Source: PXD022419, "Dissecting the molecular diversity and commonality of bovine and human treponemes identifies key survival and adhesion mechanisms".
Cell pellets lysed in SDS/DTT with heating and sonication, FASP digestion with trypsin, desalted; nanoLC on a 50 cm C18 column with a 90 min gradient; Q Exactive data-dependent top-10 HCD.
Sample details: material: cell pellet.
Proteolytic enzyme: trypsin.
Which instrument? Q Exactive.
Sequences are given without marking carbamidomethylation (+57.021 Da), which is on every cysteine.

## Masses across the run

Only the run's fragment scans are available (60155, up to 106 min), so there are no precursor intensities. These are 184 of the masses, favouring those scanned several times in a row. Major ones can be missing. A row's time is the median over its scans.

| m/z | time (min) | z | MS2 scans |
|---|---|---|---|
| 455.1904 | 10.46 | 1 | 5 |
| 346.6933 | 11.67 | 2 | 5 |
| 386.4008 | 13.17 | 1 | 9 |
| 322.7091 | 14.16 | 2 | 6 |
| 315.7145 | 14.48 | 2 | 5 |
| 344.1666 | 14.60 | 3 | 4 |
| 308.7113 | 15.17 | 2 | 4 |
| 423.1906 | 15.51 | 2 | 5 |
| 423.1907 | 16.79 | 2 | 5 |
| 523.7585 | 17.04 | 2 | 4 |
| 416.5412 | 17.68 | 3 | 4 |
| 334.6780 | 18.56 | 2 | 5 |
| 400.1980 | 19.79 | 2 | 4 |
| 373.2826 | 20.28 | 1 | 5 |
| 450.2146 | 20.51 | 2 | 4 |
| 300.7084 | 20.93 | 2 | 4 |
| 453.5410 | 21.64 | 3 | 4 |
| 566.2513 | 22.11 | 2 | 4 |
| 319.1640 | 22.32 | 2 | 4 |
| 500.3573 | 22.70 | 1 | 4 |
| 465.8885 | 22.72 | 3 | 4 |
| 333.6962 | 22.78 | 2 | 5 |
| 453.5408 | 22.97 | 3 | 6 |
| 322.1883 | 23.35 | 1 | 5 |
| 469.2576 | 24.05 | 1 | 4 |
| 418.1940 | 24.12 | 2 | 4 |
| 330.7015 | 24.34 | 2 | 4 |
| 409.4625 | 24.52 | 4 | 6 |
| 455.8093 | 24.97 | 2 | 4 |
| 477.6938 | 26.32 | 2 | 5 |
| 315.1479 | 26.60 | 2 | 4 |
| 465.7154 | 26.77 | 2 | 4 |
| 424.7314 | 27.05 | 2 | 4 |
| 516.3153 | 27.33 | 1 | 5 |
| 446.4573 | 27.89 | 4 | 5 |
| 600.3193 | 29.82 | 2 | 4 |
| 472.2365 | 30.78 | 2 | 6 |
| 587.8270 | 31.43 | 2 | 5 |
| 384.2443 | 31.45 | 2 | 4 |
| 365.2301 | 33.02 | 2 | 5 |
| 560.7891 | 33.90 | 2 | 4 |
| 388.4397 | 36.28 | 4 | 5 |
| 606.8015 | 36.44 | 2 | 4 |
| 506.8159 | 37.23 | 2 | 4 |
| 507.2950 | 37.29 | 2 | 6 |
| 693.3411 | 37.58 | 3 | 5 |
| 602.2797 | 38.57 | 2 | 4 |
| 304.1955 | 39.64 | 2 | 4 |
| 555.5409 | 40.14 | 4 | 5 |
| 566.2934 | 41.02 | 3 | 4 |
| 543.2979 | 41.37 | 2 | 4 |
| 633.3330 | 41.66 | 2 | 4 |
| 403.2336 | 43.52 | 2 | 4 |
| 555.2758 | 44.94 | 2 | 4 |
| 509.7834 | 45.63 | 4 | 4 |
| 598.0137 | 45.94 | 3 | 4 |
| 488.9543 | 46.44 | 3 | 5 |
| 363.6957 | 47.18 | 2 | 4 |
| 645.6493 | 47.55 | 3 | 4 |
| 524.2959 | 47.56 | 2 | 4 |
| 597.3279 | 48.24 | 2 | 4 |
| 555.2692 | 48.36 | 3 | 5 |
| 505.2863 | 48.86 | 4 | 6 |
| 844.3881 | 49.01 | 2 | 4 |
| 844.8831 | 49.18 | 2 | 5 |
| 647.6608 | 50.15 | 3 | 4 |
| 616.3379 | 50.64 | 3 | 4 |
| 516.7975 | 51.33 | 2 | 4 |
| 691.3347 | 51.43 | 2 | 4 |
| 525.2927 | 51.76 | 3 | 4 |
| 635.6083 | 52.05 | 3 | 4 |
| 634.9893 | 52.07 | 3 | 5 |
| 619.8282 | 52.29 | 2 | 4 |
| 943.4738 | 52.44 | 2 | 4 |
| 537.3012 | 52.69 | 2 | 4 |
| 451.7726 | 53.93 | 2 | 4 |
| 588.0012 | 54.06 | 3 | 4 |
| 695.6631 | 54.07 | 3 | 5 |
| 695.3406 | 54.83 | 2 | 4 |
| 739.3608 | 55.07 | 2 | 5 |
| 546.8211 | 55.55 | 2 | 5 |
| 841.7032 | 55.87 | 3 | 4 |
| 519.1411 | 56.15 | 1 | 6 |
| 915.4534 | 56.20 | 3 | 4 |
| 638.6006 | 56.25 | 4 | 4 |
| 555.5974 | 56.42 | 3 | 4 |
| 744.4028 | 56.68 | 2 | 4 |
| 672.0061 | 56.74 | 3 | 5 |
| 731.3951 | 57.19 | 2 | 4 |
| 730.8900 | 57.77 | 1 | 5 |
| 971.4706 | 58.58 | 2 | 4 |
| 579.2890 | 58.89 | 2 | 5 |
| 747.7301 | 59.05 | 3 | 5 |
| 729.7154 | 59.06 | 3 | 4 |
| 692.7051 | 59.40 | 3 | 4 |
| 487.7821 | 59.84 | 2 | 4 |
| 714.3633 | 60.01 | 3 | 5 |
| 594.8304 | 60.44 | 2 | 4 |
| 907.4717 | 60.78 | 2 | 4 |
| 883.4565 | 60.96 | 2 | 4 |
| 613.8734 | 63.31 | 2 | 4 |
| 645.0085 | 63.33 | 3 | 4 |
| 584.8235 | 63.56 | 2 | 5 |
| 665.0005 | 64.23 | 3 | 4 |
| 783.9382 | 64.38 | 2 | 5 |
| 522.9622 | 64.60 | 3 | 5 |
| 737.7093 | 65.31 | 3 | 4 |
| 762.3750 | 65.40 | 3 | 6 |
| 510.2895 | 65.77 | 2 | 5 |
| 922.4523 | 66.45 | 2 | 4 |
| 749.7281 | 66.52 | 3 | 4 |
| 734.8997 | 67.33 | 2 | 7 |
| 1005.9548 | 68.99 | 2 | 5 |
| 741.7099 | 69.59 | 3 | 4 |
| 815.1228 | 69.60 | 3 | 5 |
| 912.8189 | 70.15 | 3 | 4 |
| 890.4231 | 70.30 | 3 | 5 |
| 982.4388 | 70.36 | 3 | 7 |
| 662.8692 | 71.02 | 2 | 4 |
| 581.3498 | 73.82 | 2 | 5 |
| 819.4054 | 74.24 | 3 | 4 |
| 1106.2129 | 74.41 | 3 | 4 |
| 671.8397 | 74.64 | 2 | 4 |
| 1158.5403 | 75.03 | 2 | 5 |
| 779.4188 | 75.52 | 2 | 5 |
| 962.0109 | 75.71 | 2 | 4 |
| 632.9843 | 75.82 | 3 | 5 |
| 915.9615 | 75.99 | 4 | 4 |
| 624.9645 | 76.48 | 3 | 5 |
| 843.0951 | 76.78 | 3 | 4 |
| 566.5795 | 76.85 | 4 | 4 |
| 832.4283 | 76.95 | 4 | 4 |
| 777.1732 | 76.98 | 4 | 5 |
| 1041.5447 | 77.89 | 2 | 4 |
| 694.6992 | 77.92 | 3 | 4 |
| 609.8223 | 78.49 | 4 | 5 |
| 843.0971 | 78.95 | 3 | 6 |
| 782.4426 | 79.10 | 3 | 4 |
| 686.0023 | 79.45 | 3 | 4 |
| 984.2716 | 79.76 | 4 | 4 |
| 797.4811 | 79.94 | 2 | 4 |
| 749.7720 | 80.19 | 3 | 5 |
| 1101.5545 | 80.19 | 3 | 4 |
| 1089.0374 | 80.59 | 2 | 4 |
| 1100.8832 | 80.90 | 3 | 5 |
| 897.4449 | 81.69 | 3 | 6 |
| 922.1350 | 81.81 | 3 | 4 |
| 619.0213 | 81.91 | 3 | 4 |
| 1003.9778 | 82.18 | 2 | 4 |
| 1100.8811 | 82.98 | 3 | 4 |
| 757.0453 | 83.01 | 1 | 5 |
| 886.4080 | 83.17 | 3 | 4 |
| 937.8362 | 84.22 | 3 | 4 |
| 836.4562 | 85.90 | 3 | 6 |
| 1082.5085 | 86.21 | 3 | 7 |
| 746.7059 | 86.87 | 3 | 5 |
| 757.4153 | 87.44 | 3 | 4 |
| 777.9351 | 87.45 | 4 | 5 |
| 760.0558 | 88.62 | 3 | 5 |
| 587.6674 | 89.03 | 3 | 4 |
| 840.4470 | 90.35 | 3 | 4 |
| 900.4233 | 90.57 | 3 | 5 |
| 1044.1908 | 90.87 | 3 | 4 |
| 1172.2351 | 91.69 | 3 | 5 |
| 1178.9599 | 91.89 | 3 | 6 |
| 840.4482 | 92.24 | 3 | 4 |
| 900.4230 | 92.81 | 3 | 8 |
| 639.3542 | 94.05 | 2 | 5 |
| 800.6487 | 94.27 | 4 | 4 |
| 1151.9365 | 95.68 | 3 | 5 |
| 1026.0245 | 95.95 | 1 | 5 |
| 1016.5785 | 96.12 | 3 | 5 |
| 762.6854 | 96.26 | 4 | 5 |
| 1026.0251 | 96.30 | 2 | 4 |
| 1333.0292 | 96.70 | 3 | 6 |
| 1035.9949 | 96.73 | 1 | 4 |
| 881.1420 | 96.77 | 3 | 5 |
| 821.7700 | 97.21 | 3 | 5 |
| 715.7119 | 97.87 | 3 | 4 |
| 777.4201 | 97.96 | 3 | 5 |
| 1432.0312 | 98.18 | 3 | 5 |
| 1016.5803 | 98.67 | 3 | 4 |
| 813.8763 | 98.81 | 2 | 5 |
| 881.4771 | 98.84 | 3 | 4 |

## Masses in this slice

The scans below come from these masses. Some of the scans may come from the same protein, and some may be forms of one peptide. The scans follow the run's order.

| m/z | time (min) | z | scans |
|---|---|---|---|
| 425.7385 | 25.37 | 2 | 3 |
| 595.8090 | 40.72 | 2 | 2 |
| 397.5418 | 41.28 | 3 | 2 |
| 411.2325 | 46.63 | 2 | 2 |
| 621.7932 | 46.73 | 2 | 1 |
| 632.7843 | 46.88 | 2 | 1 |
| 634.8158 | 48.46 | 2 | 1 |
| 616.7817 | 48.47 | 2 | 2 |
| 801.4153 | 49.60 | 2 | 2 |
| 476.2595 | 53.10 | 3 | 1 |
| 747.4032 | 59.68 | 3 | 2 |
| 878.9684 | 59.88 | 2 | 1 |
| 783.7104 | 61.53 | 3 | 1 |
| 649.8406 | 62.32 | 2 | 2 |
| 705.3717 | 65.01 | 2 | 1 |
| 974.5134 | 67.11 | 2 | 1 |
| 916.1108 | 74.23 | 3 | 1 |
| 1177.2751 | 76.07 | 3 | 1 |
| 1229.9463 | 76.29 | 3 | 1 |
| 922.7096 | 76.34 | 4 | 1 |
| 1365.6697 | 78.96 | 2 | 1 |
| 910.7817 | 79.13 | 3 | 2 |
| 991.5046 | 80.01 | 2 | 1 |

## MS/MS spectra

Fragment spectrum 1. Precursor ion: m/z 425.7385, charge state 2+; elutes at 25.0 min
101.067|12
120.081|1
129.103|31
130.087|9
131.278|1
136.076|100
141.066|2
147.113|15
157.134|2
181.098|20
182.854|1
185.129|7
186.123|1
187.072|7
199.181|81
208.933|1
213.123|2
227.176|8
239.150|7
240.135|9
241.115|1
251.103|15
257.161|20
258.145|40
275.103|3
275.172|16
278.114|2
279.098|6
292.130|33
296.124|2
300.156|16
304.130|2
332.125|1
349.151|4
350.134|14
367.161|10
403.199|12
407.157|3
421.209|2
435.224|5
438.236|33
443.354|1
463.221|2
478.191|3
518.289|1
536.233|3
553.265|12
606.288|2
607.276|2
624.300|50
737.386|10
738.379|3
Labelled peaks:
- immonium Y, 136.076
- a2, 199.181
- y5, 624.300
- y2-NH3, 258.145
- y3, 438.236
- int YQ, 292.130
- y1-H2O, 129.103
- y2-H2O, 257.161
- y2, 275.172
- int IAD, 300.156
- int DY-CO, 251.103
- y1, 147.113
- int ADY, 350.134
- y4, 553.265
- y6, 737.386
- y1-NH3, 130.087
- b2, 227.176
- int AD, 187.072
- int IA, 185.129
- int DY, 279.098
- int ADYQ, 478.191
- y4-NH3, 536.233
- int DYQ, 407.157
- int IA-CO, 157.134
- int IADY, 463.221
- y3-NH3, 421.209
- y5-H2O, 606.288
- y5-NH3, 607.276
Candidate: IIADYQK
Probability correct: 99%

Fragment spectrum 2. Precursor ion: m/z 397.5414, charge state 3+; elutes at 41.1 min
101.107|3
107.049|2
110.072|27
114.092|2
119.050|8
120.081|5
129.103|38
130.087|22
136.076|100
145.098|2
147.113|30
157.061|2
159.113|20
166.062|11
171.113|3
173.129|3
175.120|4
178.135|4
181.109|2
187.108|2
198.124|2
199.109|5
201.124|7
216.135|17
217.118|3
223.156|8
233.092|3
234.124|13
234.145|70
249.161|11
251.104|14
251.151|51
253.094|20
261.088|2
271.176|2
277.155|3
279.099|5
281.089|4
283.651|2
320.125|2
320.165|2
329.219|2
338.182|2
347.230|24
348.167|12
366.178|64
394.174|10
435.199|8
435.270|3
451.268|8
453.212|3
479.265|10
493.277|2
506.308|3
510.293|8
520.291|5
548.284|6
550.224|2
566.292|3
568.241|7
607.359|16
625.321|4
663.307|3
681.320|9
Labelled peaks:
- immonium Y, 136.076
- y2, 234.145
- b3, 366.178
- b2, 251.151
- y1-H2O, 129.103
- y1, 147.113
- immonium H, 110.072
- y3, 347.230
- y1-NH3, 130.087
- int HD, 253.094
- y2-H2O, 216.135
- int DY-CO, 251.104
- b3-H2O, 348.167
- int YI-CO, 249.161
- b4, 479.265
- b6, 681.320
- y4, 510.293
- a2, 223.156
- a4, 451.268
- int LS, 201.124
- b5-H2O, 548.284
- int DY, 279.099
- y5, 625.321
- immonium K, 101.107
- b6-H2O, 663.307
- int LS-CO, 173.129
- y2-NH3, 217.118
- int HDLS, 453.212
- int YI, 277.155
- b5, 566.292
- y3-H2O, 329.219
- b5^2, 283.651
- a3, 338.182
Candidate: LHDLSDYISK
Probability correct: 99%

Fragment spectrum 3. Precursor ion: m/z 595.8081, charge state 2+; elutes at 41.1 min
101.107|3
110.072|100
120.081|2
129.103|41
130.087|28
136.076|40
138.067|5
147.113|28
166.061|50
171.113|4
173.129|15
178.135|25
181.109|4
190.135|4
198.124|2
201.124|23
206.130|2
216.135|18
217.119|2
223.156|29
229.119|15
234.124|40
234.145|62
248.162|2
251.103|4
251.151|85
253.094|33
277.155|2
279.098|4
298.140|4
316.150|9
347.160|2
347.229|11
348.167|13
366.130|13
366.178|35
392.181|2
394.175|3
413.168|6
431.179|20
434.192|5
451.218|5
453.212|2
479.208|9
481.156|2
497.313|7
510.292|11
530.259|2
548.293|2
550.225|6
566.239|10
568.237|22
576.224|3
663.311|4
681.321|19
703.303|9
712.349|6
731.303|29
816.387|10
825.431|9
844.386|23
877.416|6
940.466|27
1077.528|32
Same neutral mass as scan 2, in a different charge state and at about the same time. The peaks in common include that scan's b2, b3, b6, y1, y2, y3 and y4.
Labelled peaks:
- immonium H, 110.072
- b2, 251.151
- y2, 234.145
- y1-H2O, 129.103
- immonium Y, 136.076
- b3, 366.178
- int HD, 253.094
- y9, 1077.528
- a2, 223.156
- y1, 147.113
- y1-NH3, 130.087
- y8, 940.466
- b7, 844.386
- int LS, 201.124
- int DLSD, 431.179
- b6, 681.321
- y2-H2O, 216.135
- int LS-CO, 173.129
- int DL, 229.119
- b3-H2O, 348.167
- int SDY, 366.130
- y4, 510.292
- y3, 347.229
- a7, 816.387
- int DLS, 316.150
- y7, 825.431
- y6, 712.349
- int DY, 279.098
- int DLS-H2O, 298.140
- b6-H2O, 663.311
- int DY-CO, 251.103
- immonium K, 101.107
- int DYI, 392.181
- int HDLS, 453.212
- y9-H2O^2, 530.259
- int YI, 277.155
- y2-NH3, 217.119
Candidate: LHDLSDYISK
Probability correct: 99%

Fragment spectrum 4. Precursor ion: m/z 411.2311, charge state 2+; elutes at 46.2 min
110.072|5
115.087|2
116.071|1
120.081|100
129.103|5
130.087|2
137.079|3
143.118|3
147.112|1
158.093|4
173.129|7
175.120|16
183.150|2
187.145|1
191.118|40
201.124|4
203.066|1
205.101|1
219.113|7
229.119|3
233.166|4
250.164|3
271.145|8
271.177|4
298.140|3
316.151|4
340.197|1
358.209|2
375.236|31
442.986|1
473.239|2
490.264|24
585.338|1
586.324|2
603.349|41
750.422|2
Labelled peaks:
- immonium F, 120.081
- y5, 603.349
- a2, 191.118
- y3, 375.236
- y4, 490.264
- y1, 175.120
- int SI-CO, 173.129
- b2, 219.113
- int SI, 201.124
- y1-NH3, 158.093
- int LDS, 316.151
- y2-NH3, 271.177
- int LD, 229.119
- int LDS-H2O, 298.140
- y3-NH3, 358.209
- y6, 750.422
- y4-NH3, 473.239
- y5-NH3, 586.324
- int DS, 203.066
- y5-H2O, 585.338
Candidate: AFLDSIR
Probability correct: 99%

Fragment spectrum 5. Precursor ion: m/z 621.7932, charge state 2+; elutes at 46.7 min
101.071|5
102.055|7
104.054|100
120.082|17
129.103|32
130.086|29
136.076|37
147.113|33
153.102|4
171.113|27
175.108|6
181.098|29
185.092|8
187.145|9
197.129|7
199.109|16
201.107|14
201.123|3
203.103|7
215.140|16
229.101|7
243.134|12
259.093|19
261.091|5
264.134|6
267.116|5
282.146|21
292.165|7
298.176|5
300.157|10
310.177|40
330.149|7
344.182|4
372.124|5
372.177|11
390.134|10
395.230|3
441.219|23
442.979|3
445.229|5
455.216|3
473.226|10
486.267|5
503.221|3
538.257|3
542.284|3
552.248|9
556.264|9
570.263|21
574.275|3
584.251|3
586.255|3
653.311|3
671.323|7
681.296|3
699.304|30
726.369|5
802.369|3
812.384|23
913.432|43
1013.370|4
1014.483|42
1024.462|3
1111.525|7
Labelled peaks:
- immonium M, 104.054
- y7, 913.432
- y8, 1014.483
- y2, 310.177
- immonium Y, 136.076
- y1, 147.113
- y1-H2O, 129.103
- y5, 699.304
- y1-NH3, 130.086
- int PT-H2O, 181.098
- int PT-CO, 171.113
- y6, 812.384
- y3, 441.219
- y4, 570.263
- int PTT-H2O, 282.146
- int EE, 259.093
- int TI, 215.140
- int PT, 199.109
- a2, 201.107
- int IE, 243.134
- int IEE, 372.177
- int EEM, 390.134
- int PTT, 300.157
- int TIEE, 473.226
- int TI-CO, 187.145
- y9^2, 556.264
- y4-H2O, 552.248
- int TT-H2O, 185.092
- int PTTIEE, 671.323
- b2, 229.101
- y9, 1111.525
- int TT, 203.103
- b3, 330.149
- y2-H2O, 292.165
- int TI-H2O, 197.129
- immonium E, 102.055
- int TT-CO, 175.108
- int EEM-H2O, 372.124
- int TTIE, 445.229
- int EM, 261.091
- int TIE, 344.182
- int PTTIE, 542.284
- b7, 802.369
- y5-H2O, 681.296
- int IEEM, 503.221
Candidate: MPTTIEEMYK
Probability correct: 99%

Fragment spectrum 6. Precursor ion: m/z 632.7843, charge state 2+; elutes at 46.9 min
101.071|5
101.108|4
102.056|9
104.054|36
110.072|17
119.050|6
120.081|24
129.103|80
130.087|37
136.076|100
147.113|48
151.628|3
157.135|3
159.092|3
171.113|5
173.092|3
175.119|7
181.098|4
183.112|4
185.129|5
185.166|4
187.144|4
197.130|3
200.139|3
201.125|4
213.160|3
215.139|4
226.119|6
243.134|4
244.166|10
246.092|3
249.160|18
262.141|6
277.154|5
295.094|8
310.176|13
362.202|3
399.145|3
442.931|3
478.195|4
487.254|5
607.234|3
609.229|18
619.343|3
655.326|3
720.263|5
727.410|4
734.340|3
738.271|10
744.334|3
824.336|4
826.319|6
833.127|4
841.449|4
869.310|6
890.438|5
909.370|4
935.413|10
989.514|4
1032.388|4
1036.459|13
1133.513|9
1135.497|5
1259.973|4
Compared with scan 5, this peptide measures about 21.98 Da heavier. The peaks in common include that scan's y1 and y2. Shifted by that mass: scan 5's b7 to 824.336, y7 to 935.413, y8 to 1036.459, y9 to 1133.513.
Labelled peaks:
- immonium Y, 136.076
- y1-H2O, 129.103
- y1, 147.113
- y1-NH3, 130.087
- immonium M, 104.054
- y8, 1036.459
- y2, 310.176
- y7, 935.413
- immonium E, 102.056
- y9, 1133.513
- int TI, 215.139
- b7, 824.336
- int TI-CO, 187.144
- immonium K, 101.108
- int TI-H2O, 197.130
Candidate: MPTTIEEMYK with a sodium ion in place of a proton (+21.982 Da); the site is not settled
Probability correct: 90%

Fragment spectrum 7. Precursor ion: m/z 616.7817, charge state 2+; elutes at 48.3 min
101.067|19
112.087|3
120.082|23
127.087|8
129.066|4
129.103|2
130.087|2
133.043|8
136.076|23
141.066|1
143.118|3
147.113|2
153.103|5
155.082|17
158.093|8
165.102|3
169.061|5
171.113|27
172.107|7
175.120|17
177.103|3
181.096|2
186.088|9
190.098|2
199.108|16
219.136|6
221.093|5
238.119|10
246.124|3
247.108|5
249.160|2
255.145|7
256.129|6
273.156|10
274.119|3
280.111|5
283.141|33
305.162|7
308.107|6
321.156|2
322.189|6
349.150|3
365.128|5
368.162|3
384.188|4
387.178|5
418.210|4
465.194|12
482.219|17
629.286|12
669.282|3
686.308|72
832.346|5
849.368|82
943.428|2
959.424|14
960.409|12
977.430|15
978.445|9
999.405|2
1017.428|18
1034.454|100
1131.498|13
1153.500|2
Labelled peaks:
- y8, 1034.454
- y6, 849.368
- y5, 686.308
- int PGQ, 283.141
- a2, 171.113
- immonium Y, 136.076
- immonium F, 120.082
- y8-NH3, 1017.428
- y3, 482.219
- y1, 175.120
- int PG, 155.082
- b2, 199.108
- y7, 977.430
- y9, 1131.498
- y4, 629.286
- y7-NH3, 960.409
- y3-NH3, 465.194
- b3-H2O, 238.119
- int GQ, 186.088
- immonium C(cam), 133.043
- y1-NH3, 158.093
- int PG-CO, 127.087
- y2-NH3, 305.162
- b3, 256.129
- y2, 322.189
- int FC, 308.107
- int FC-CO, 280.111
- y6-NH3, 832.346
- int YG, 221.093
- int GFC, 365.128
- b4, 384.188
- immonium R-NH3, 112.087
- int GQY, 349.150
- int YGF, 368.162
- y5-NH3, 669.282
- b2-H2O, 181.096
Candidate: TPGQYGFCFR
Probability correct: 99%

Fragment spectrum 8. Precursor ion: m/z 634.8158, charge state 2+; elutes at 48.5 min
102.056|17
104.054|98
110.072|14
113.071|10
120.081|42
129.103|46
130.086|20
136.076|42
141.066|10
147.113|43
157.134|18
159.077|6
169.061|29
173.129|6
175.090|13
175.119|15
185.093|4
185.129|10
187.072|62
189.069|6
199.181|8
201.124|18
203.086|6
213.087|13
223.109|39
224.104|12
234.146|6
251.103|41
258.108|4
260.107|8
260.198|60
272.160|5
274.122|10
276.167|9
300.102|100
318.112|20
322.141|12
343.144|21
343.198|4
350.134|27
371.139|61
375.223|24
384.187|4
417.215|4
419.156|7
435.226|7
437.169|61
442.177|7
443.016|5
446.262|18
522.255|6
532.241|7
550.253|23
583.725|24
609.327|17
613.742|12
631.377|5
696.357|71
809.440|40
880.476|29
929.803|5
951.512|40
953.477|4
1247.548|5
Labelled peaks:
- b3-H2O, 300.102
- immonium M, 104.054
- y6, 696.357
- b2, 187.072
- b4-H2O, 371.139
- int SYAD, 437.169
- y2, 260.198
- y1-H2O, 129.103
- y1, 147.113
- immonium Y, 136.076
- int SY, 251.103
- y9, 951.512
- y7, 809.440
- int SY-CO, 223.109
- y8, 880.476
- b2-H2O, 169.061
- int YAD, 350.134
- y3, 375.223
- b3, 318.112
- y1-NH3, 130.086
- int AI-CO, 157.134
- int IS, 201.124
- y4, 446.262
- a1, 102.056
- y5, 609.327
- int MA-CO, 175.090
- int SYA, 322.141
- int AI, 185.129
- int MAA, 274.122
- int GMA, 260.107
- b5-H2O, 442.177
- int AISY, 435.226
- a2, 159.077
- int IS-CO, 173.129
- int MA, 203.086
- int GM, 189.069
- int AIS, 272.160
- int AAIS, 343.198
Candidate: EGMAAISYADIK
Probability correct: 99%

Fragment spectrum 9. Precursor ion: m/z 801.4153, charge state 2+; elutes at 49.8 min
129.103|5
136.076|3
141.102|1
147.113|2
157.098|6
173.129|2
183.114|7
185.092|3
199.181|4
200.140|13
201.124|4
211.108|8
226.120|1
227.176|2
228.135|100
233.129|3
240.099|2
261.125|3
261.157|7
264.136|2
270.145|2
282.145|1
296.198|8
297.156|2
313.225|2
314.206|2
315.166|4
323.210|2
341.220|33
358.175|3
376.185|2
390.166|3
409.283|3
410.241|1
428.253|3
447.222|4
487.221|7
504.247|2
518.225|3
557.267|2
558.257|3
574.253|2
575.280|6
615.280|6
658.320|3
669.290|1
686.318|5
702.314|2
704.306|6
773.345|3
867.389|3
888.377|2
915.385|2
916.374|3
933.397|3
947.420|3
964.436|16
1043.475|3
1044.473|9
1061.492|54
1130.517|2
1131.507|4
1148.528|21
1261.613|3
Labelled peaks:
- b2, 228.135
- y9, 1061.492
- b3, 341.220
- y10, 1148.528
- y8, 964.436
- a2, 200.140
- y9-NH3, 1044.473
- b2-NH3, 211.108
- int PPYE, 487.221
- int IS-H2O, 183.114
- y2, 261.157
- int PPYEQ, 615.280
- y5, 575.280
- int SP-CO, 157.098
- y1-H2O, 129.103
- y6-H2O, 686.318
- int LI-CO, 199.181
- y4, 447.222
- int IS, 201.124
- y10-NH3, 1131.507
- int SP, 185.092
- immonium Y, 136.076
- y5-NH3, 558.257
- y7, 867.389
- int PYE, 390.166
- y9-H2O, 1043.475
- int NLIS, 428.253
- int PYEQ, 518.225
- int PY-CO, 233.129
- y11, 1261.613
- int PY, 261.125
- y8-NH3, 947.420
- y3-H2O, 358.175
- y5-H2O, 557.267
- b3-H2O, 323.210
- y1, 147.113
- int LI, 227.176
- a3, 313.225
- y3, 376.185
- int SPP-H2O, 264.136
- y10-H2O, 1130.517
- int IS-CO, 173.129
- int SPP, 282.145
Candidate: INLISPPYEQADNK
Probability correct: 99%

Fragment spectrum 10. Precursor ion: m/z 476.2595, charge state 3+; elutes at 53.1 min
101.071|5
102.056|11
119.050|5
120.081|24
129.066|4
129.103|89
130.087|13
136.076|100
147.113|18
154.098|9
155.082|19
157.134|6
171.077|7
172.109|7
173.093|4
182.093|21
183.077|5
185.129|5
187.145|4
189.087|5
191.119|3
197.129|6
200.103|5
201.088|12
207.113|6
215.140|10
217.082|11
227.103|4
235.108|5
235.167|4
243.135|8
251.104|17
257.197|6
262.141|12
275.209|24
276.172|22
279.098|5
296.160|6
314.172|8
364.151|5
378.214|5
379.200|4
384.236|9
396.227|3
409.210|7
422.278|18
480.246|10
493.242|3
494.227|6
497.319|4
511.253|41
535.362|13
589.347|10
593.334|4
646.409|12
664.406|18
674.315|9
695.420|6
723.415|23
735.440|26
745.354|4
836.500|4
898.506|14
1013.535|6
Labelled peaks:
- immonium Y, 136.076
- y1-H2O, 129.103
- b5-H2O, 511.253
- y6, 735.440
- y2, 275.209
- immonium F, 120.081
- int FK, 276.172
- b2-H2O, 182.093
- y1, 147.113
- y3, 422.278
- y5, 664.406
- int DY-CO, 251.104
- y7, 898.506
- y1-NH3, 130.087
- y4, 535.362
- int AE, 201.088
- int TD, 217.082
- immonium E, 102.056
- int LT, 215.140
- b6-H2O, 674.315
- int EL, 243.135
- int AEL, 314.172
- a2, 172.109
- int AL-CO, 157.134
- int YA-CO, 207.113
- y2-H2O, 257.197
- b3-NH3, 296.160
- y8, 1013.535
- int LT-H2O, 197.129
- int AL, 185.129
- b2-NH3, 183.077
- int TD-CO, 189.087
- int DY, 279.098
- a1, 101.071
- b2, 200.103
- int YA, 235.108
- int YAE, 364.151
- int LT-CO, 187.145
- int AE-CO, 173.093
- b7-H2O, 745.354
- b4-H2O, 396.227
Candidate: QALTDYAELFKK
Probability correct: 99%
Probable second peptide in the scan: LNRIPEIIAFDK (3+, m/z 476.95): y2 262.141, b3 384.236, y3 409.210, y4 480.246, b4 497.319, y5 593.334, b6 723.415, b7 836.500

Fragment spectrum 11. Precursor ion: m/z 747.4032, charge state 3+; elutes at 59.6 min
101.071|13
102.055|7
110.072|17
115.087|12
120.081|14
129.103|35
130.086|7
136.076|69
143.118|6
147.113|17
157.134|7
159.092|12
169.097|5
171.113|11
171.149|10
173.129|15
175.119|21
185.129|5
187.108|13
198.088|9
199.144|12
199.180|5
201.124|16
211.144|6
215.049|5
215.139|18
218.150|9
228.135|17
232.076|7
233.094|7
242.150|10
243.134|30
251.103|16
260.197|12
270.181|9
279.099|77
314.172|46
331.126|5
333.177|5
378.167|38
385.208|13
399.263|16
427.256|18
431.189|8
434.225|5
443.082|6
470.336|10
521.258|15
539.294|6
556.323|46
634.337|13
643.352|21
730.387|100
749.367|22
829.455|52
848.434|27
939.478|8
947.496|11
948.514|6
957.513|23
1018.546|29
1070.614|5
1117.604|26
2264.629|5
Labelled peaks:
- y7, 730.387
- y8, 829.455
- y5, 556.323
- b3, 314.172
- b2, 243.134
- y9, 957.513
- y6, 643.352
- y1, 175.119
- b4, 427.256
- a2, 215.139
- a4, 399.263
- immonium Q, 101.071
- immonium E, 102.055
- y5-NH3, 539.294
- int SQD, 331.126
Candidate: LEALLNSQDVSLQVSSPGINR
Probability correct: 99%
Probable second peptide in the scan: YDVVAVVDLSTDAK (2+, m/z 747.89): y1 147.113, y2 218.150, b2 279.099, y3 333.177, b3 378.167, y4 434.225, y5 521.258, y7 749.367, y8 848.434, y10 1018.546

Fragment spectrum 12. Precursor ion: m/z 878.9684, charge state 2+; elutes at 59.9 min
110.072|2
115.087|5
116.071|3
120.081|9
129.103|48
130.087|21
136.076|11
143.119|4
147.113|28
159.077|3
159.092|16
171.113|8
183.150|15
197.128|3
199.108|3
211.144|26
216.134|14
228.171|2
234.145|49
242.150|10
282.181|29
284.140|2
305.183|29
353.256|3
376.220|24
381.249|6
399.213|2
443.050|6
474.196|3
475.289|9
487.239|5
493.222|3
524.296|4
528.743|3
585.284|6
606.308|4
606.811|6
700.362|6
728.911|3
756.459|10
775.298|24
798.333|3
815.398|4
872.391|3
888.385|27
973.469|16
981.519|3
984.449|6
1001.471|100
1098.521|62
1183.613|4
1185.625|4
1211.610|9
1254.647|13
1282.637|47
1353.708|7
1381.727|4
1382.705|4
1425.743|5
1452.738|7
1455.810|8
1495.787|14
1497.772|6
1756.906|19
Labelled peaks:
- b8, 1001.471
- b9, 1098.521
- y2, 234.145
- y1-H2O, 129.103
- b11, 1282.637
- int PLA, 282.181
- y3, 305.183
- y1, 147.113
- b7, 888.385
- int LP, 211.144
- b6, 775.298
- y4, 376.220
- y1-NH3, 130.087
- a8, 973.469
- immonium W, 159.092
- int LP-CO, 183.150
- y2-H2O, 216.134
- a11, 1254.647
- y8, 756.459
- int AVA, 242.150
- y5, 475.289
- b10, 1211.610
- int AV, 171.113
- y14, 1455.810
- b13, 1452.738
- int PLAV, 381.249
- b8-NH3, 984.449
- b12, 1381.727
- b10^2, 606.308
- a10, 1183.613
- int AV-CO, 143.119
- int AS, 159.077
- int DDRS, 474.196
Candidate: WDDRSDLLPLAVAASK
Probability correct: 99%

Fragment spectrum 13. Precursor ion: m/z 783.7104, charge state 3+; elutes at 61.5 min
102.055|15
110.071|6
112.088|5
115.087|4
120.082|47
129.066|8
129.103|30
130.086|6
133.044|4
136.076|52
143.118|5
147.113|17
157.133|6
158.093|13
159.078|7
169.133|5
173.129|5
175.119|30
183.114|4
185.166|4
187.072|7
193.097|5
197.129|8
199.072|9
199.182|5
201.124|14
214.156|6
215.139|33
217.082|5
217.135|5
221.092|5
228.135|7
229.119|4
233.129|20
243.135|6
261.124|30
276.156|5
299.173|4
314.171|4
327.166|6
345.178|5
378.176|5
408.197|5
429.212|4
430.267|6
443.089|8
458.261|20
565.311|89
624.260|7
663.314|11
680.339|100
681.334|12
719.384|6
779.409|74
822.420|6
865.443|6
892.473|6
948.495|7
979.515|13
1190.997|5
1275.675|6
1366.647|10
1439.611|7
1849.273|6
Labelled peaks:
- y6, 680.339
- y5, 565.311
- y7, 779.409
- immonium Y, 136.076
- immonium F, 120.082
- y1, 175.119
- int PY, 261.124
- int PY-CO, 233.129
- b4, 458.261
- immonium E, 102.055
- int SL, 201.124
- y9, 979.515
- y1-NH3, 158.093
- y6-NH3, 663.314
- int TD-H2O, 199.072
- int GLG, 228.135
- b8-H2O, 948.495
- b12-H2O, 1439.611
- a4, 430.267
- b7, 865.443
- b3-H2O, 327.166
- int SL-CO, 173.129
- int GY-CO, 193.097
- y3-NH3, 378.176
- int TD, 217.082
- immonium R-NH3, 112.088
- int GY, 221.092
- b3, 345.178
- immonium C(cam), 133.044
- int DI, 229.119
- int SL-H2O, 183.114
Candidate: KTDIPYFTDCESLVN(+0.98)GLGYR
Probability correct: 90%

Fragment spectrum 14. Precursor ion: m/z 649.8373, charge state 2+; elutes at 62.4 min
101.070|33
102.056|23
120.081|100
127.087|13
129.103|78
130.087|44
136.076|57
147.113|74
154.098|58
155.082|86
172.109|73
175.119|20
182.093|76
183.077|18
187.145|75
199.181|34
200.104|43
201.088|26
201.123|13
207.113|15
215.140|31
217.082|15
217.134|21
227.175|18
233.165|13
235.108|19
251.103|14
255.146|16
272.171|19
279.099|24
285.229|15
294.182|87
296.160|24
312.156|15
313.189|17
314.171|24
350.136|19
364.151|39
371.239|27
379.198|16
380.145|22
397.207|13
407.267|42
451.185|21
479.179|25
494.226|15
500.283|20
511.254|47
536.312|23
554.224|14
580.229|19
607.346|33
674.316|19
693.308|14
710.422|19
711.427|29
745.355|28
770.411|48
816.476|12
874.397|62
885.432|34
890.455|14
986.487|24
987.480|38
Compared with scan 10, the neutral mass is about 128.10 Da lighter. Recurring here: scan 10's b2 and y1. Moved by the same mass: scan 10's y3 to 294.182 (y2 here), y4 to 407.267 (y3 here), y5 to 536.312 (y4 here), y6 to 607.346 (y5 here), y7 to 770.411 (y6 here).
Labelled peaks:
- immonium F, 120.081
- y2, 294.182
- y1-H2O, 129.103
- b2-H2O, 182.093
- int LT-CO, 187.145
- y1, 147.113
- a2, 172.109
- b8-H2O, 874.397
- immonium Y, 136.076
- y6, 770.411
- b5-H2O, 511.254
- y1-NH3, 130.087
- b2, 200.104
- y3, 407.267
- int YAE, 364.151
- b9-H2O, 987.480
- y7, 885.432
- y5, 607.346
- a1, 101.070
- int LT, 215.140
- b7-H2O, 745.355
- int AE, 201.088
- int DYAE, 479.179
- int DY, 279.099
- b3-NH3, 296.160
- int AEL, 314.171
- y8, 986.487
- y4, 536.312
- immonium E, 102.056
- int TDY, 380.145
- int TDYA, 451.185
- int DYA, 350.136
- int YA, 235.108
- b6-H2O, 674.316
- b2-NH3, 183.077
- b3, 313.189
- int TD, 217.082
- int YA-CO, 207.113
- int DY-CO, 251.103
- b4-NH3, 397.207
Candidate: QALTDYAELFK
Probability correct: 99%

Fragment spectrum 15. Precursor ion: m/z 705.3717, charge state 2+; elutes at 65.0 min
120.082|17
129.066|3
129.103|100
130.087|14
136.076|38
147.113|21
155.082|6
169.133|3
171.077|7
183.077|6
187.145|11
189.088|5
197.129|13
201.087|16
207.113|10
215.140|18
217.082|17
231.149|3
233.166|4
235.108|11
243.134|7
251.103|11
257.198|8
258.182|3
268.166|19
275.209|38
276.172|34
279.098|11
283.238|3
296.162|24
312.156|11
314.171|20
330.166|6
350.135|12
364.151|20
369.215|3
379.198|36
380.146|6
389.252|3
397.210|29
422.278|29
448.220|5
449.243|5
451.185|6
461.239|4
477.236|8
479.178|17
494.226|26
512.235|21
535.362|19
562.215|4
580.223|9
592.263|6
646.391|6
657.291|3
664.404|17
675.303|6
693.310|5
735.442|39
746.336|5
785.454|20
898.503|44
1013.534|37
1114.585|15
Compared with scan 10, the neutral mass is about 17.03 Da lighter. Recurring here: scan 10's y1, y2, y3, y4, y5, y6, y7 and y8. Moved by the same mass: scan 10's b2 to 183.077.
Labelled peaks:
- y1-H2O, 129.103
- y7, 898.503
- y6, 735.442
- immonium Y, 136.076
- y2, 275.209
- y8, 1013.534
- b4-H2O, 379.198
- int FK, 276.172
- b4, 397.210
- y3, 422.278
- b5-H2O, 494.226
- b3, 296.162
- y1, 147.113
- b5, 512.235
- int AEL, 314.171
- int YAE, 364.151
- y4, 535.362
- a3, 268.166
- int LT, 215.140
- immonium F, 120.082
- y5, 664.404
- int TD, 217.082
- int DYAE, 479.178
- int AE, 201.087
- y9, 1114.585
- y1-NH3, 130.087
- int LT-H2O, 197.129
- int DYA, 350.135
- int LT-CO, 187.145
- int LTD-H2O, 312.156
- int DY, 279.098
- int DY-CO, 251.103
- int YA, 235.108
- int YA-CO, 207.113
- y2-H2O, 257.198
- int YAEL, 477.236
- int EL, 243.134
- int LTD, 330.166
- int TDYA, 451.185
- b6, 675.303
- a2, 155.082
- int TDY, 380.146
- b2, 183.077
- y5-H2O, 646.391
- int TD-CO, 189.088
- b7, 746.336
- int AELF, 461.239
- b6-H2O, 657.291
- y2-NH3, 258.182
- a4, 369.215
Candidate: (-17.03)-QALTDYAELFKK
Probability correct: 99%

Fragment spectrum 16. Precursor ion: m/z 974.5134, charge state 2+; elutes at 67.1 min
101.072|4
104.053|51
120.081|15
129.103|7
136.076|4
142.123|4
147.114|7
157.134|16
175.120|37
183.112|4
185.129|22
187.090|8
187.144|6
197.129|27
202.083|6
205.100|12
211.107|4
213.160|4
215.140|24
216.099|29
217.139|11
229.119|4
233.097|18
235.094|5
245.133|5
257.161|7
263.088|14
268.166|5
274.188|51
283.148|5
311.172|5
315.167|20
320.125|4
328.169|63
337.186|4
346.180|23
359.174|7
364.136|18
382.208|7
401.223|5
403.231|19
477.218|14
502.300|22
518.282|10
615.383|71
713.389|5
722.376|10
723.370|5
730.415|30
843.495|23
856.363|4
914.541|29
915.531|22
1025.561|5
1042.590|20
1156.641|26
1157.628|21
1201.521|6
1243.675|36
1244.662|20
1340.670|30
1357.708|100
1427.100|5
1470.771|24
Labelled peaks:
- y12, 1357.708
- y5, 615.383
- b3-H2O, 328.169
- y2, 274.188
- immonium M, 104.053
- y1, 175.120
- y11, 1243.675
- y6, 730.415
- y12-NH3, 1340.670
- y8, 914.541
- b2-H2O, 197.129
- y10, 1156.641
- b2, 215.140
- b3, 346.180
- y7, 843.495
- int AL, 185.129
- y4, 502.300
- int LNS, 315.167
- y9, 1042.590
- y3, 403.231
- int TM, 233.097
- int TMM, 364.136
- int AL-CO, 157.134
- int MM, 263.088
- b4, 477.218
- int TM-CO, 205.100
- int ML-CO, 217.139
- int MLN, 359.174
- y2-NH3, 257.161
- int NS, 202.083
- a2, 187.144
- int MM-CO, 235.094
- int ML, 245.133
- y9-NH3, 1025.561
- y6-NH3, 713.389
- int IV, 213.160
- int LD, 229.119
- immonium Q, 101.072
Candidate: LTMMLNSNQALDIVEVR selected as M+1
Probability correct: 99%

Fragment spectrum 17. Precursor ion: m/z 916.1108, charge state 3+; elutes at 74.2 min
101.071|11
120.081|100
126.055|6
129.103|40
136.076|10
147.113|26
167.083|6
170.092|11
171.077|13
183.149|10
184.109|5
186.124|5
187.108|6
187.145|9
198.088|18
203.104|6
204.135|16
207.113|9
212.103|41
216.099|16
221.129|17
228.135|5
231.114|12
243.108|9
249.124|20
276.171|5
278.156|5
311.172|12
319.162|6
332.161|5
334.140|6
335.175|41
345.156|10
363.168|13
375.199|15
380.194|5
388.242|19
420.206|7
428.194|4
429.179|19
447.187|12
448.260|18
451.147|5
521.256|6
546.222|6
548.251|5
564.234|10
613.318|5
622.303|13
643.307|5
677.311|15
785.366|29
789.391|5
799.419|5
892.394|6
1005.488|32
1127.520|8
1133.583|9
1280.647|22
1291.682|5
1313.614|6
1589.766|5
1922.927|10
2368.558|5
Labelled peaks:
- immonium F, 120.081
- y1-H2O, 129.103
- y7, 785.366
- y1, 147.113
- y2, 204.135
- b6, 677.311
- y6, 622.303
- b2-H2O, 171.077
- int PNV, 311.172
- b5, 564.234
- immonium Y, 136.076
- y18, 1922.927
- y10, 1127.520
- y4, 420.206
- y5, 521.256
- y2-NH3, 187.108
- y3, 319.162
- int FAD, 334.140
- b5-H2O, 546.222
- y12, 1313.614
- b6-CH4SO, 613.318
- y2-H2O, 186.124
- b4, 451.147
Candidate: TSDM(+15.99)LIFADIPNVSVDNIYTTTDGK
Probability correct: 99%
Probable second peptide in the scan: QSFTFTIGTEQNLFKLDDDVIGMK (3+, m/z 916.46): b2 216.099, y2 278.156, y3 335.175, b3 363.168, y4 448.260, y9 1005.488, y10 1133.583, y11 1280.647

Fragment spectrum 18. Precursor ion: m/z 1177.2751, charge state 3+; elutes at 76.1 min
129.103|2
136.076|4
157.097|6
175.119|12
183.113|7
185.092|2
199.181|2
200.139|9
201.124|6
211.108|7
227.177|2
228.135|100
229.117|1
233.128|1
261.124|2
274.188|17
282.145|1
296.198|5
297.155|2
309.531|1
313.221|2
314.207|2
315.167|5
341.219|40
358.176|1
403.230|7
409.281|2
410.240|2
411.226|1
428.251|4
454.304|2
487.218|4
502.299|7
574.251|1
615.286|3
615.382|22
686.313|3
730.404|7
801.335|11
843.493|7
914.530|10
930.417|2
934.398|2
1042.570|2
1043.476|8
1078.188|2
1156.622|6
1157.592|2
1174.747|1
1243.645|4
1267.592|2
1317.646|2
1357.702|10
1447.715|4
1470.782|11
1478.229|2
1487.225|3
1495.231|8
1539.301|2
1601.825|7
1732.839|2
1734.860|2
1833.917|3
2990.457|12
Labelled peaks:
- b2, 228.135
- b3, 341.219
- y5, 615.382
- y2, 274.188
- y1, 175.119
- y13, 1470.782
- y8, 914.530
- y12, 1357.702
- a2, 200.139
- y26^2, 1495.231
- y3, 403.230
- y4, 502.299
- y6, 730.404
- y7, 843.493
- y14, 1601.825
- int IS-H2O, 183.113
- b2-NH3, 211.108
- int SP-CO, 157.097
- y10, 1156.622
- int IS, 201.124
- int LIS-H2O, 296.198
- int LNS, 315.167
- int PPYE, 487.218
- int NLIS, 428.251
- y11, 1243.645
- immonium Y, 136.076
- y16, 1833.917
- int PPYEQA, 686.313
- int LI-CO, 199.181
- int LNS-H2O, 297.155
- b4, 454.304
- int LIS, 314.207
- y15, 1732.839
- int SP, 185.092
- int LI, 227.177
- y9, 1042.570
- int PY, 261.124
- a3, 313.221
- int LD, 229.117
- int SPP, 282.145
- int PPY, 358.176
- int PY-CO, 233.128
Candidate: INLISPPYEQADNKLTMMLNSNQALDIVEVR
Probability correct: 99%

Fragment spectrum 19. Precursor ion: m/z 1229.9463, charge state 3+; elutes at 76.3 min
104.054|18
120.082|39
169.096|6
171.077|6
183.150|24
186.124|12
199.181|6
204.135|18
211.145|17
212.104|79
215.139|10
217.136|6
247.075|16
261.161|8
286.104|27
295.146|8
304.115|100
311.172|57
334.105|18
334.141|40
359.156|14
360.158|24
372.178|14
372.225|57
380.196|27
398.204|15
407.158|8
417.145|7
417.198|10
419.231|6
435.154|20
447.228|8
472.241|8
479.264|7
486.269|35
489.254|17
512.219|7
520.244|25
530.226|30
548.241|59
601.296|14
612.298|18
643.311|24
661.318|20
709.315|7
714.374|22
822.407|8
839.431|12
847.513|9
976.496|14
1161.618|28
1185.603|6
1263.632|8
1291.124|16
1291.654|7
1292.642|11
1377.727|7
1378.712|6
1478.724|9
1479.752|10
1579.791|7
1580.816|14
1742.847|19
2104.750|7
Labelled peaks:
- b3, 304.115
- int PN, 212.104
- b5, 548.241
- y4, 372.225
- int PNV, 311.172
- int FAD, 334.141
- immonium F, 120.082
- y5, 486.269
- b5-H2O, 530.226
- y11, 1161.618
- b3-H2O, 286.104
- a5, 520.244
- int DML, 360.158
- int IP-CO, 183.150
- b6-H2O, 643.311
- y7, 714.374
- b4, 435.154
- b6, 661.318
- y16, 1742.847
- int PNVSVD, 612.298
- immonium M, 104.054
- y2, 204.135
- int SDM, 334.105
- int IP, 211.145
- int DM, 247.075
- y24^2, 1291.124
- int PNVS, 398.204
- y9, 976.496
- y6, 601.296
- y2-H2O, 186.124
- y14, 1478.724
- a4, 407.158
- int IF, 261.161
- b4-H2O, 417.145
- y13, 1377.727
- y15, 1579.791
- int PA, 169.096
- y22^2, 1185.603
- b2-H2O, 171.077
Candidate: TSDMLIFADIPNVSVDNIYTTTDGKYVLDNPAGK
Probability correct: 99%

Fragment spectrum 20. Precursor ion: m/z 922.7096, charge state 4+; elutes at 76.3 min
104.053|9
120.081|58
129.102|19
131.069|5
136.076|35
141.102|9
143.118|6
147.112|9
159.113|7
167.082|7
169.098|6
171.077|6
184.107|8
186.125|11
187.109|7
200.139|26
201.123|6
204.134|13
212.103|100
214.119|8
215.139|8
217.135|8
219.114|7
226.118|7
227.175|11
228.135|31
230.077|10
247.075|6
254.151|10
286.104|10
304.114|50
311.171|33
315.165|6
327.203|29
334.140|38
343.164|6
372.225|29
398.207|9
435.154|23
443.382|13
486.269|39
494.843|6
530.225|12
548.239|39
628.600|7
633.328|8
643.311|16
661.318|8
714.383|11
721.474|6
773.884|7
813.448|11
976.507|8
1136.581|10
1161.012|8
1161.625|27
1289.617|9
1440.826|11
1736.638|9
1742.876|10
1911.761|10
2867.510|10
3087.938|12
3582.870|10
The same neutral mass as scan 19, in a different charge state and at about the same time. Shared peaks include scan 19's b6, y2, y4, y5, y7, y9, y11 and y16.
Labelled peaks:
- int PN, 212.103
- immonium F, 120.081
- b3, 304.114
- b5, 548.239
- y5, 486.269
- int FAD, 334.140
- immonium Y, 136.076
- int PNV, 311.171
- int NI, 228.135
- y4, 372.225
- y11, 1161.625
- int NI-CO, 200.139
- b4, 435.154
- y1-H2O, 129.102
- b6-H2O, 643.311
- y2, 204.134
- b5-H2O, 530.225
- int LI, 227.175
- y7, 714.383
- y8, 813.448
- y2-H2O, 186.125
- y16, 1742.876
- int DN, 230.077
- b3-H2O, 286.104
- y1, 147.112
- immonium M, 104.053
- int PA-CO, 141.102
- int NV, 214.119
- b6, 661.318
- int PN-CO, 184.107
- y9, 976.507
- a6, 633.328
- int PAG, 226.118
- int FA, 219.114
- y2-NH3, 187.109
- int DM, 247.075
- int DNI, 343.164
- int PA, 169.098
- b2-H2O, 171.077
Candidate: TSDMLIFADIPNVSVDNIYTTTDGKYVLDNPAGK
Probability correct: 90%

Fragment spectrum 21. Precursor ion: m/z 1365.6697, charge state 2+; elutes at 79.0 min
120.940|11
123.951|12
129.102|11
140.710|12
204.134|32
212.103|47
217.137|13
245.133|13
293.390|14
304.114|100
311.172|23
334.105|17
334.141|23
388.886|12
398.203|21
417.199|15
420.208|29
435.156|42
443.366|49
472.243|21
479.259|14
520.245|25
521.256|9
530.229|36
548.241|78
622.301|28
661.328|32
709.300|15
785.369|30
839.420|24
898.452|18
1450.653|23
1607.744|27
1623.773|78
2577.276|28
Compared with scan 17, the neutral mass is about 15.99 Da lighter. The peaks in common include scan 17's y2, y4, y5, y6 and y7. Moved by the same mass: that scan's b4 to 435.156, b5 to 548.241, b6 to 661.328.
Labelled peaks:
- b3, 304.114
- b5, 548.241
- y15, 1623.773
- int PN, 212.103
- b4, 435.156
- b5-H2O, 530.229
- y2, 204.134
- b6, 661.328
- y7, 785.369
- y4, 420.208
- y6, 622.301
- a5, 520.245
- int PNV, 311.172
- int FAD, 334.141
- int PNVS, 398.203
- y8, 898.452
- int SDM, 334.105
- int ML-CO, 217.137
- int ML, 245.133
- y1-H2O, 129.102
- y5, 521.256
Candidate: TSDMLIFADIPNVSVDNIYTTTDGK
Probability correct: 90%

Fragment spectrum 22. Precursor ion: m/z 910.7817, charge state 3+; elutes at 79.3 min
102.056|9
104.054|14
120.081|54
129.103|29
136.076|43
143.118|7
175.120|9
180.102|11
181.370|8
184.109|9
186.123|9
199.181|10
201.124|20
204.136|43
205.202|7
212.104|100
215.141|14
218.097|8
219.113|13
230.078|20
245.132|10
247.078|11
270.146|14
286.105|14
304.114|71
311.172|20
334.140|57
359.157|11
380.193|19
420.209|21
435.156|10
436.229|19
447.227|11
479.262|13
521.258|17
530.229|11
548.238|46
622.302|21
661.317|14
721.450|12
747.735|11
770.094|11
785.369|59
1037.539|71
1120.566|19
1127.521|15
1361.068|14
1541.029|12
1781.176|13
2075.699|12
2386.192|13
The same neutral mass as scan 21, at another charge and at about the same time. Shared peaks include that scan's b4, b5, b6, y2, y4, y5, y6 and y7.
Labelled peaks:
- int PN, 212.104
- b3, 304.114
- y7, 785.369
- int FAD, 334.140
- immonium F, 120.081
- b5, 548.238
- immonium Y, 136.076
- y2, 204.136
- y1-H2O, 129.103
- y4, 420.209
- y6, 622.302
- int DN, 230.078
- int PNV, 311.172
- y5, 521.258
- y10, 1127.521
- immonium M, 104.054
- b6, 661.317
- b3-H2O, 286.105
- int FA, 219.113
- b5-H2O, 530.229
- int IFAD, 447.227
- int ML, 245.132
- b4, 435.156
- y2-H2O, 186.123
- int PN-CO, 184.109
Candidate: TSDMLIFADIPNVSVDNIYTTTDGK
Probability correct: 90%

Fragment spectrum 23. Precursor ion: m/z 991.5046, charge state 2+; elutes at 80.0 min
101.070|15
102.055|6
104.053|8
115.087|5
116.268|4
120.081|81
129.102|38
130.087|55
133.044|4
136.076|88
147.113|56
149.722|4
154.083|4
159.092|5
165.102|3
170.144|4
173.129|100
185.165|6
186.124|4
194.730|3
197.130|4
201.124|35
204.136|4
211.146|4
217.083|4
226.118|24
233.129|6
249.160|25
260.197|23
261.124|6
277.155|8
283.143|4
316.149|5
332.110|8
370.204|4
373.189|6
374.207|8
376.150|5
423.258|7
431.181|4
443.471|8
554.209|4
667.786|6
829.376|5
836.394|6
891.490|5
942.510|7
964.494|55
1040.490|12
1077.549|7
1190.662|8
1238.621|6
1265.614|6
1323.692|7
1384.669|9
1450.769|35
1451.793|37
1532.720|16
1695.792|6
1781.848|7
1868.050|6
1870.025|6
Labelled peaks: no assignments
Candidate: no confident match

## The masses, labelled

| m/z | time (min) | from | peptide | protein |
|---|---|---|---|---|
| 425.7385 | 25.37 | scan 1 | IIADYQK | Sugar ABC transporter substrate-binding protein (A0AAE6M7A2) |
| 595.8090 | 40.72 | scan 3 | LHDLSDYISK | Sugar ABC transporter substrate-binding protein (A0AAE6M7A2) |
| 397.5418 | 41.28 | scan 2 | LHDLSDYISK | Sugar ABC transporter substrate-binding protein (A0AAE6M7A2) |
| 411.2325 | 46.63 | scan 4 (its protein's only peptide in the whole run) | AFLDSIR | AAA family ATPase (A0AAE6M8D5) (rests on one peptide) |
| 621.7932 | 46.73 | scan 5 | MPTTIEEMYK | Sugar ABC transporter substrate-binding protein (A0AAE6M7A2) |
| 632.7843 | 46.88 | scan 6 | MPTTIEEMYK, carrying a sodium ion in place of a proton (+21.982 Da) at an undetermined site | Sugar ABC transporter substrate-binding protein (A0AAE6M7A2) |
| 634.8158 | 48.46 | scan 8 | EGMAAISYADIK | rimP |
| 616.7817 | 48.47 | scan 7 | TPGQYGFCFR | Sugar ABC transporter substrate-binding protein (A0AAE6M7A2) |
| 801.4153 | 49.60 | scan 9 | INLISPPYEQADNK | Sugar ABC transporter substrate-binding protein (A0AAE6M7A2) |
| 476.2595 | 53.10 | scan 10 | QALTDYAELFKK | Sugar ABC transporter substrate-binding protein (A0AAE6M7A2) |
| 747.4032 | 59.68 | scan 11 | LEALLNSQDVSLQVSSPGINR | rimP |
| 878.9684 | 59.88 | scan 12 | WDDRSDLLPLAVAASK | Sugar ABC transporter substrate-binding protein (A0AAE6M7A2) |
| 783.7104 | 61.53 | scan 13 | KTDIPYFTDCESLVN(+0.98)GLGYR | rimP |
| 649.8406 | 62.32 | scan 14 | QALTDYAELFK | Sugar ABC transporter substrate-binding protein (A0AAE6M7A2) |
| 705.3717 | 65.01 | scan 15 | (-17.03)-QALTDYAELFKK | Sugar ABC transporter substrate-binding protein (A0AAE6M7A2) |
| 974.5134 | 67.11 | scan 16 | LTMMLNSNQALDIVEVR selected as M+1 | Sugar ABC transporter substrate-binding protein (A0AAE6M7A2) |
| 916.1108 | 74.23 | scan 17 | TSDM(+15.99)LIFADIPNVSVDNIYTTTDGK | Sugar ABC transporter substrate-binding protein (A0AAE6M7A2) |
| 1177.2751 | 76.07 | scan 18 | INLISPPYEQADNKLTMMLNSNQALDIVEVR | Sugar ABC transporter substrate-binding protein (A0AAE6M7A2) |
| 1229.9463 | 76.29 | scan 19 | TSDMLIFADIPNVSVDNIYTTTDGKYVLDNPAGK | Sugar ABC transporter substrate-binding protein (A0AAE6M7A2) |
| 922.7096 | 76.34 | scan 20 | TSDMLIFADIPNVSVDNIYTTTDGKYVLDNPAGK | Sugar ABC transporter substrate-binding protein (A0AAE6M7A2) |
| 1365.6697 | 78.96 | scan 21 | TSDMLIFADIPNVSVDNIYTTTDGK | Sugar ABC transporter substrate-binding protein (A0AAE6M7A2) |
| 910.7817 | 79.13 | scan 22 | TSDMLIFADIPNVSVDNIYTTTDGK | Sugar ABC transporter substrate-binding protein (A0AAE6M7A2) |
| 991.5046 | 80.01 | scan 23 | no label | - |

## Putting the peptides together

- Scans 1, 2, 3, 5, 6, 7, 9, 10, 12, 14, 15, 16, 17, 18, 19, 20, 21 and 22: 12 peptides of Sugar ABC transporter substrate-binding protein (FUT82_05780, A0AAE6M7A2, Treponema phagedenis). These scans cover residues 52-58, 65-95, 108-133, 166-175, 184-193 and 201-246 of its 425 residues.
- Scans 8, 11 and 13: 3 peptides of Ribosome maturation factor RimP (rimP, A0A0B7GYX6, Treponema phagedenis). These scans cover residues 6-25, 66-86 and 131-142 of its 149 residues.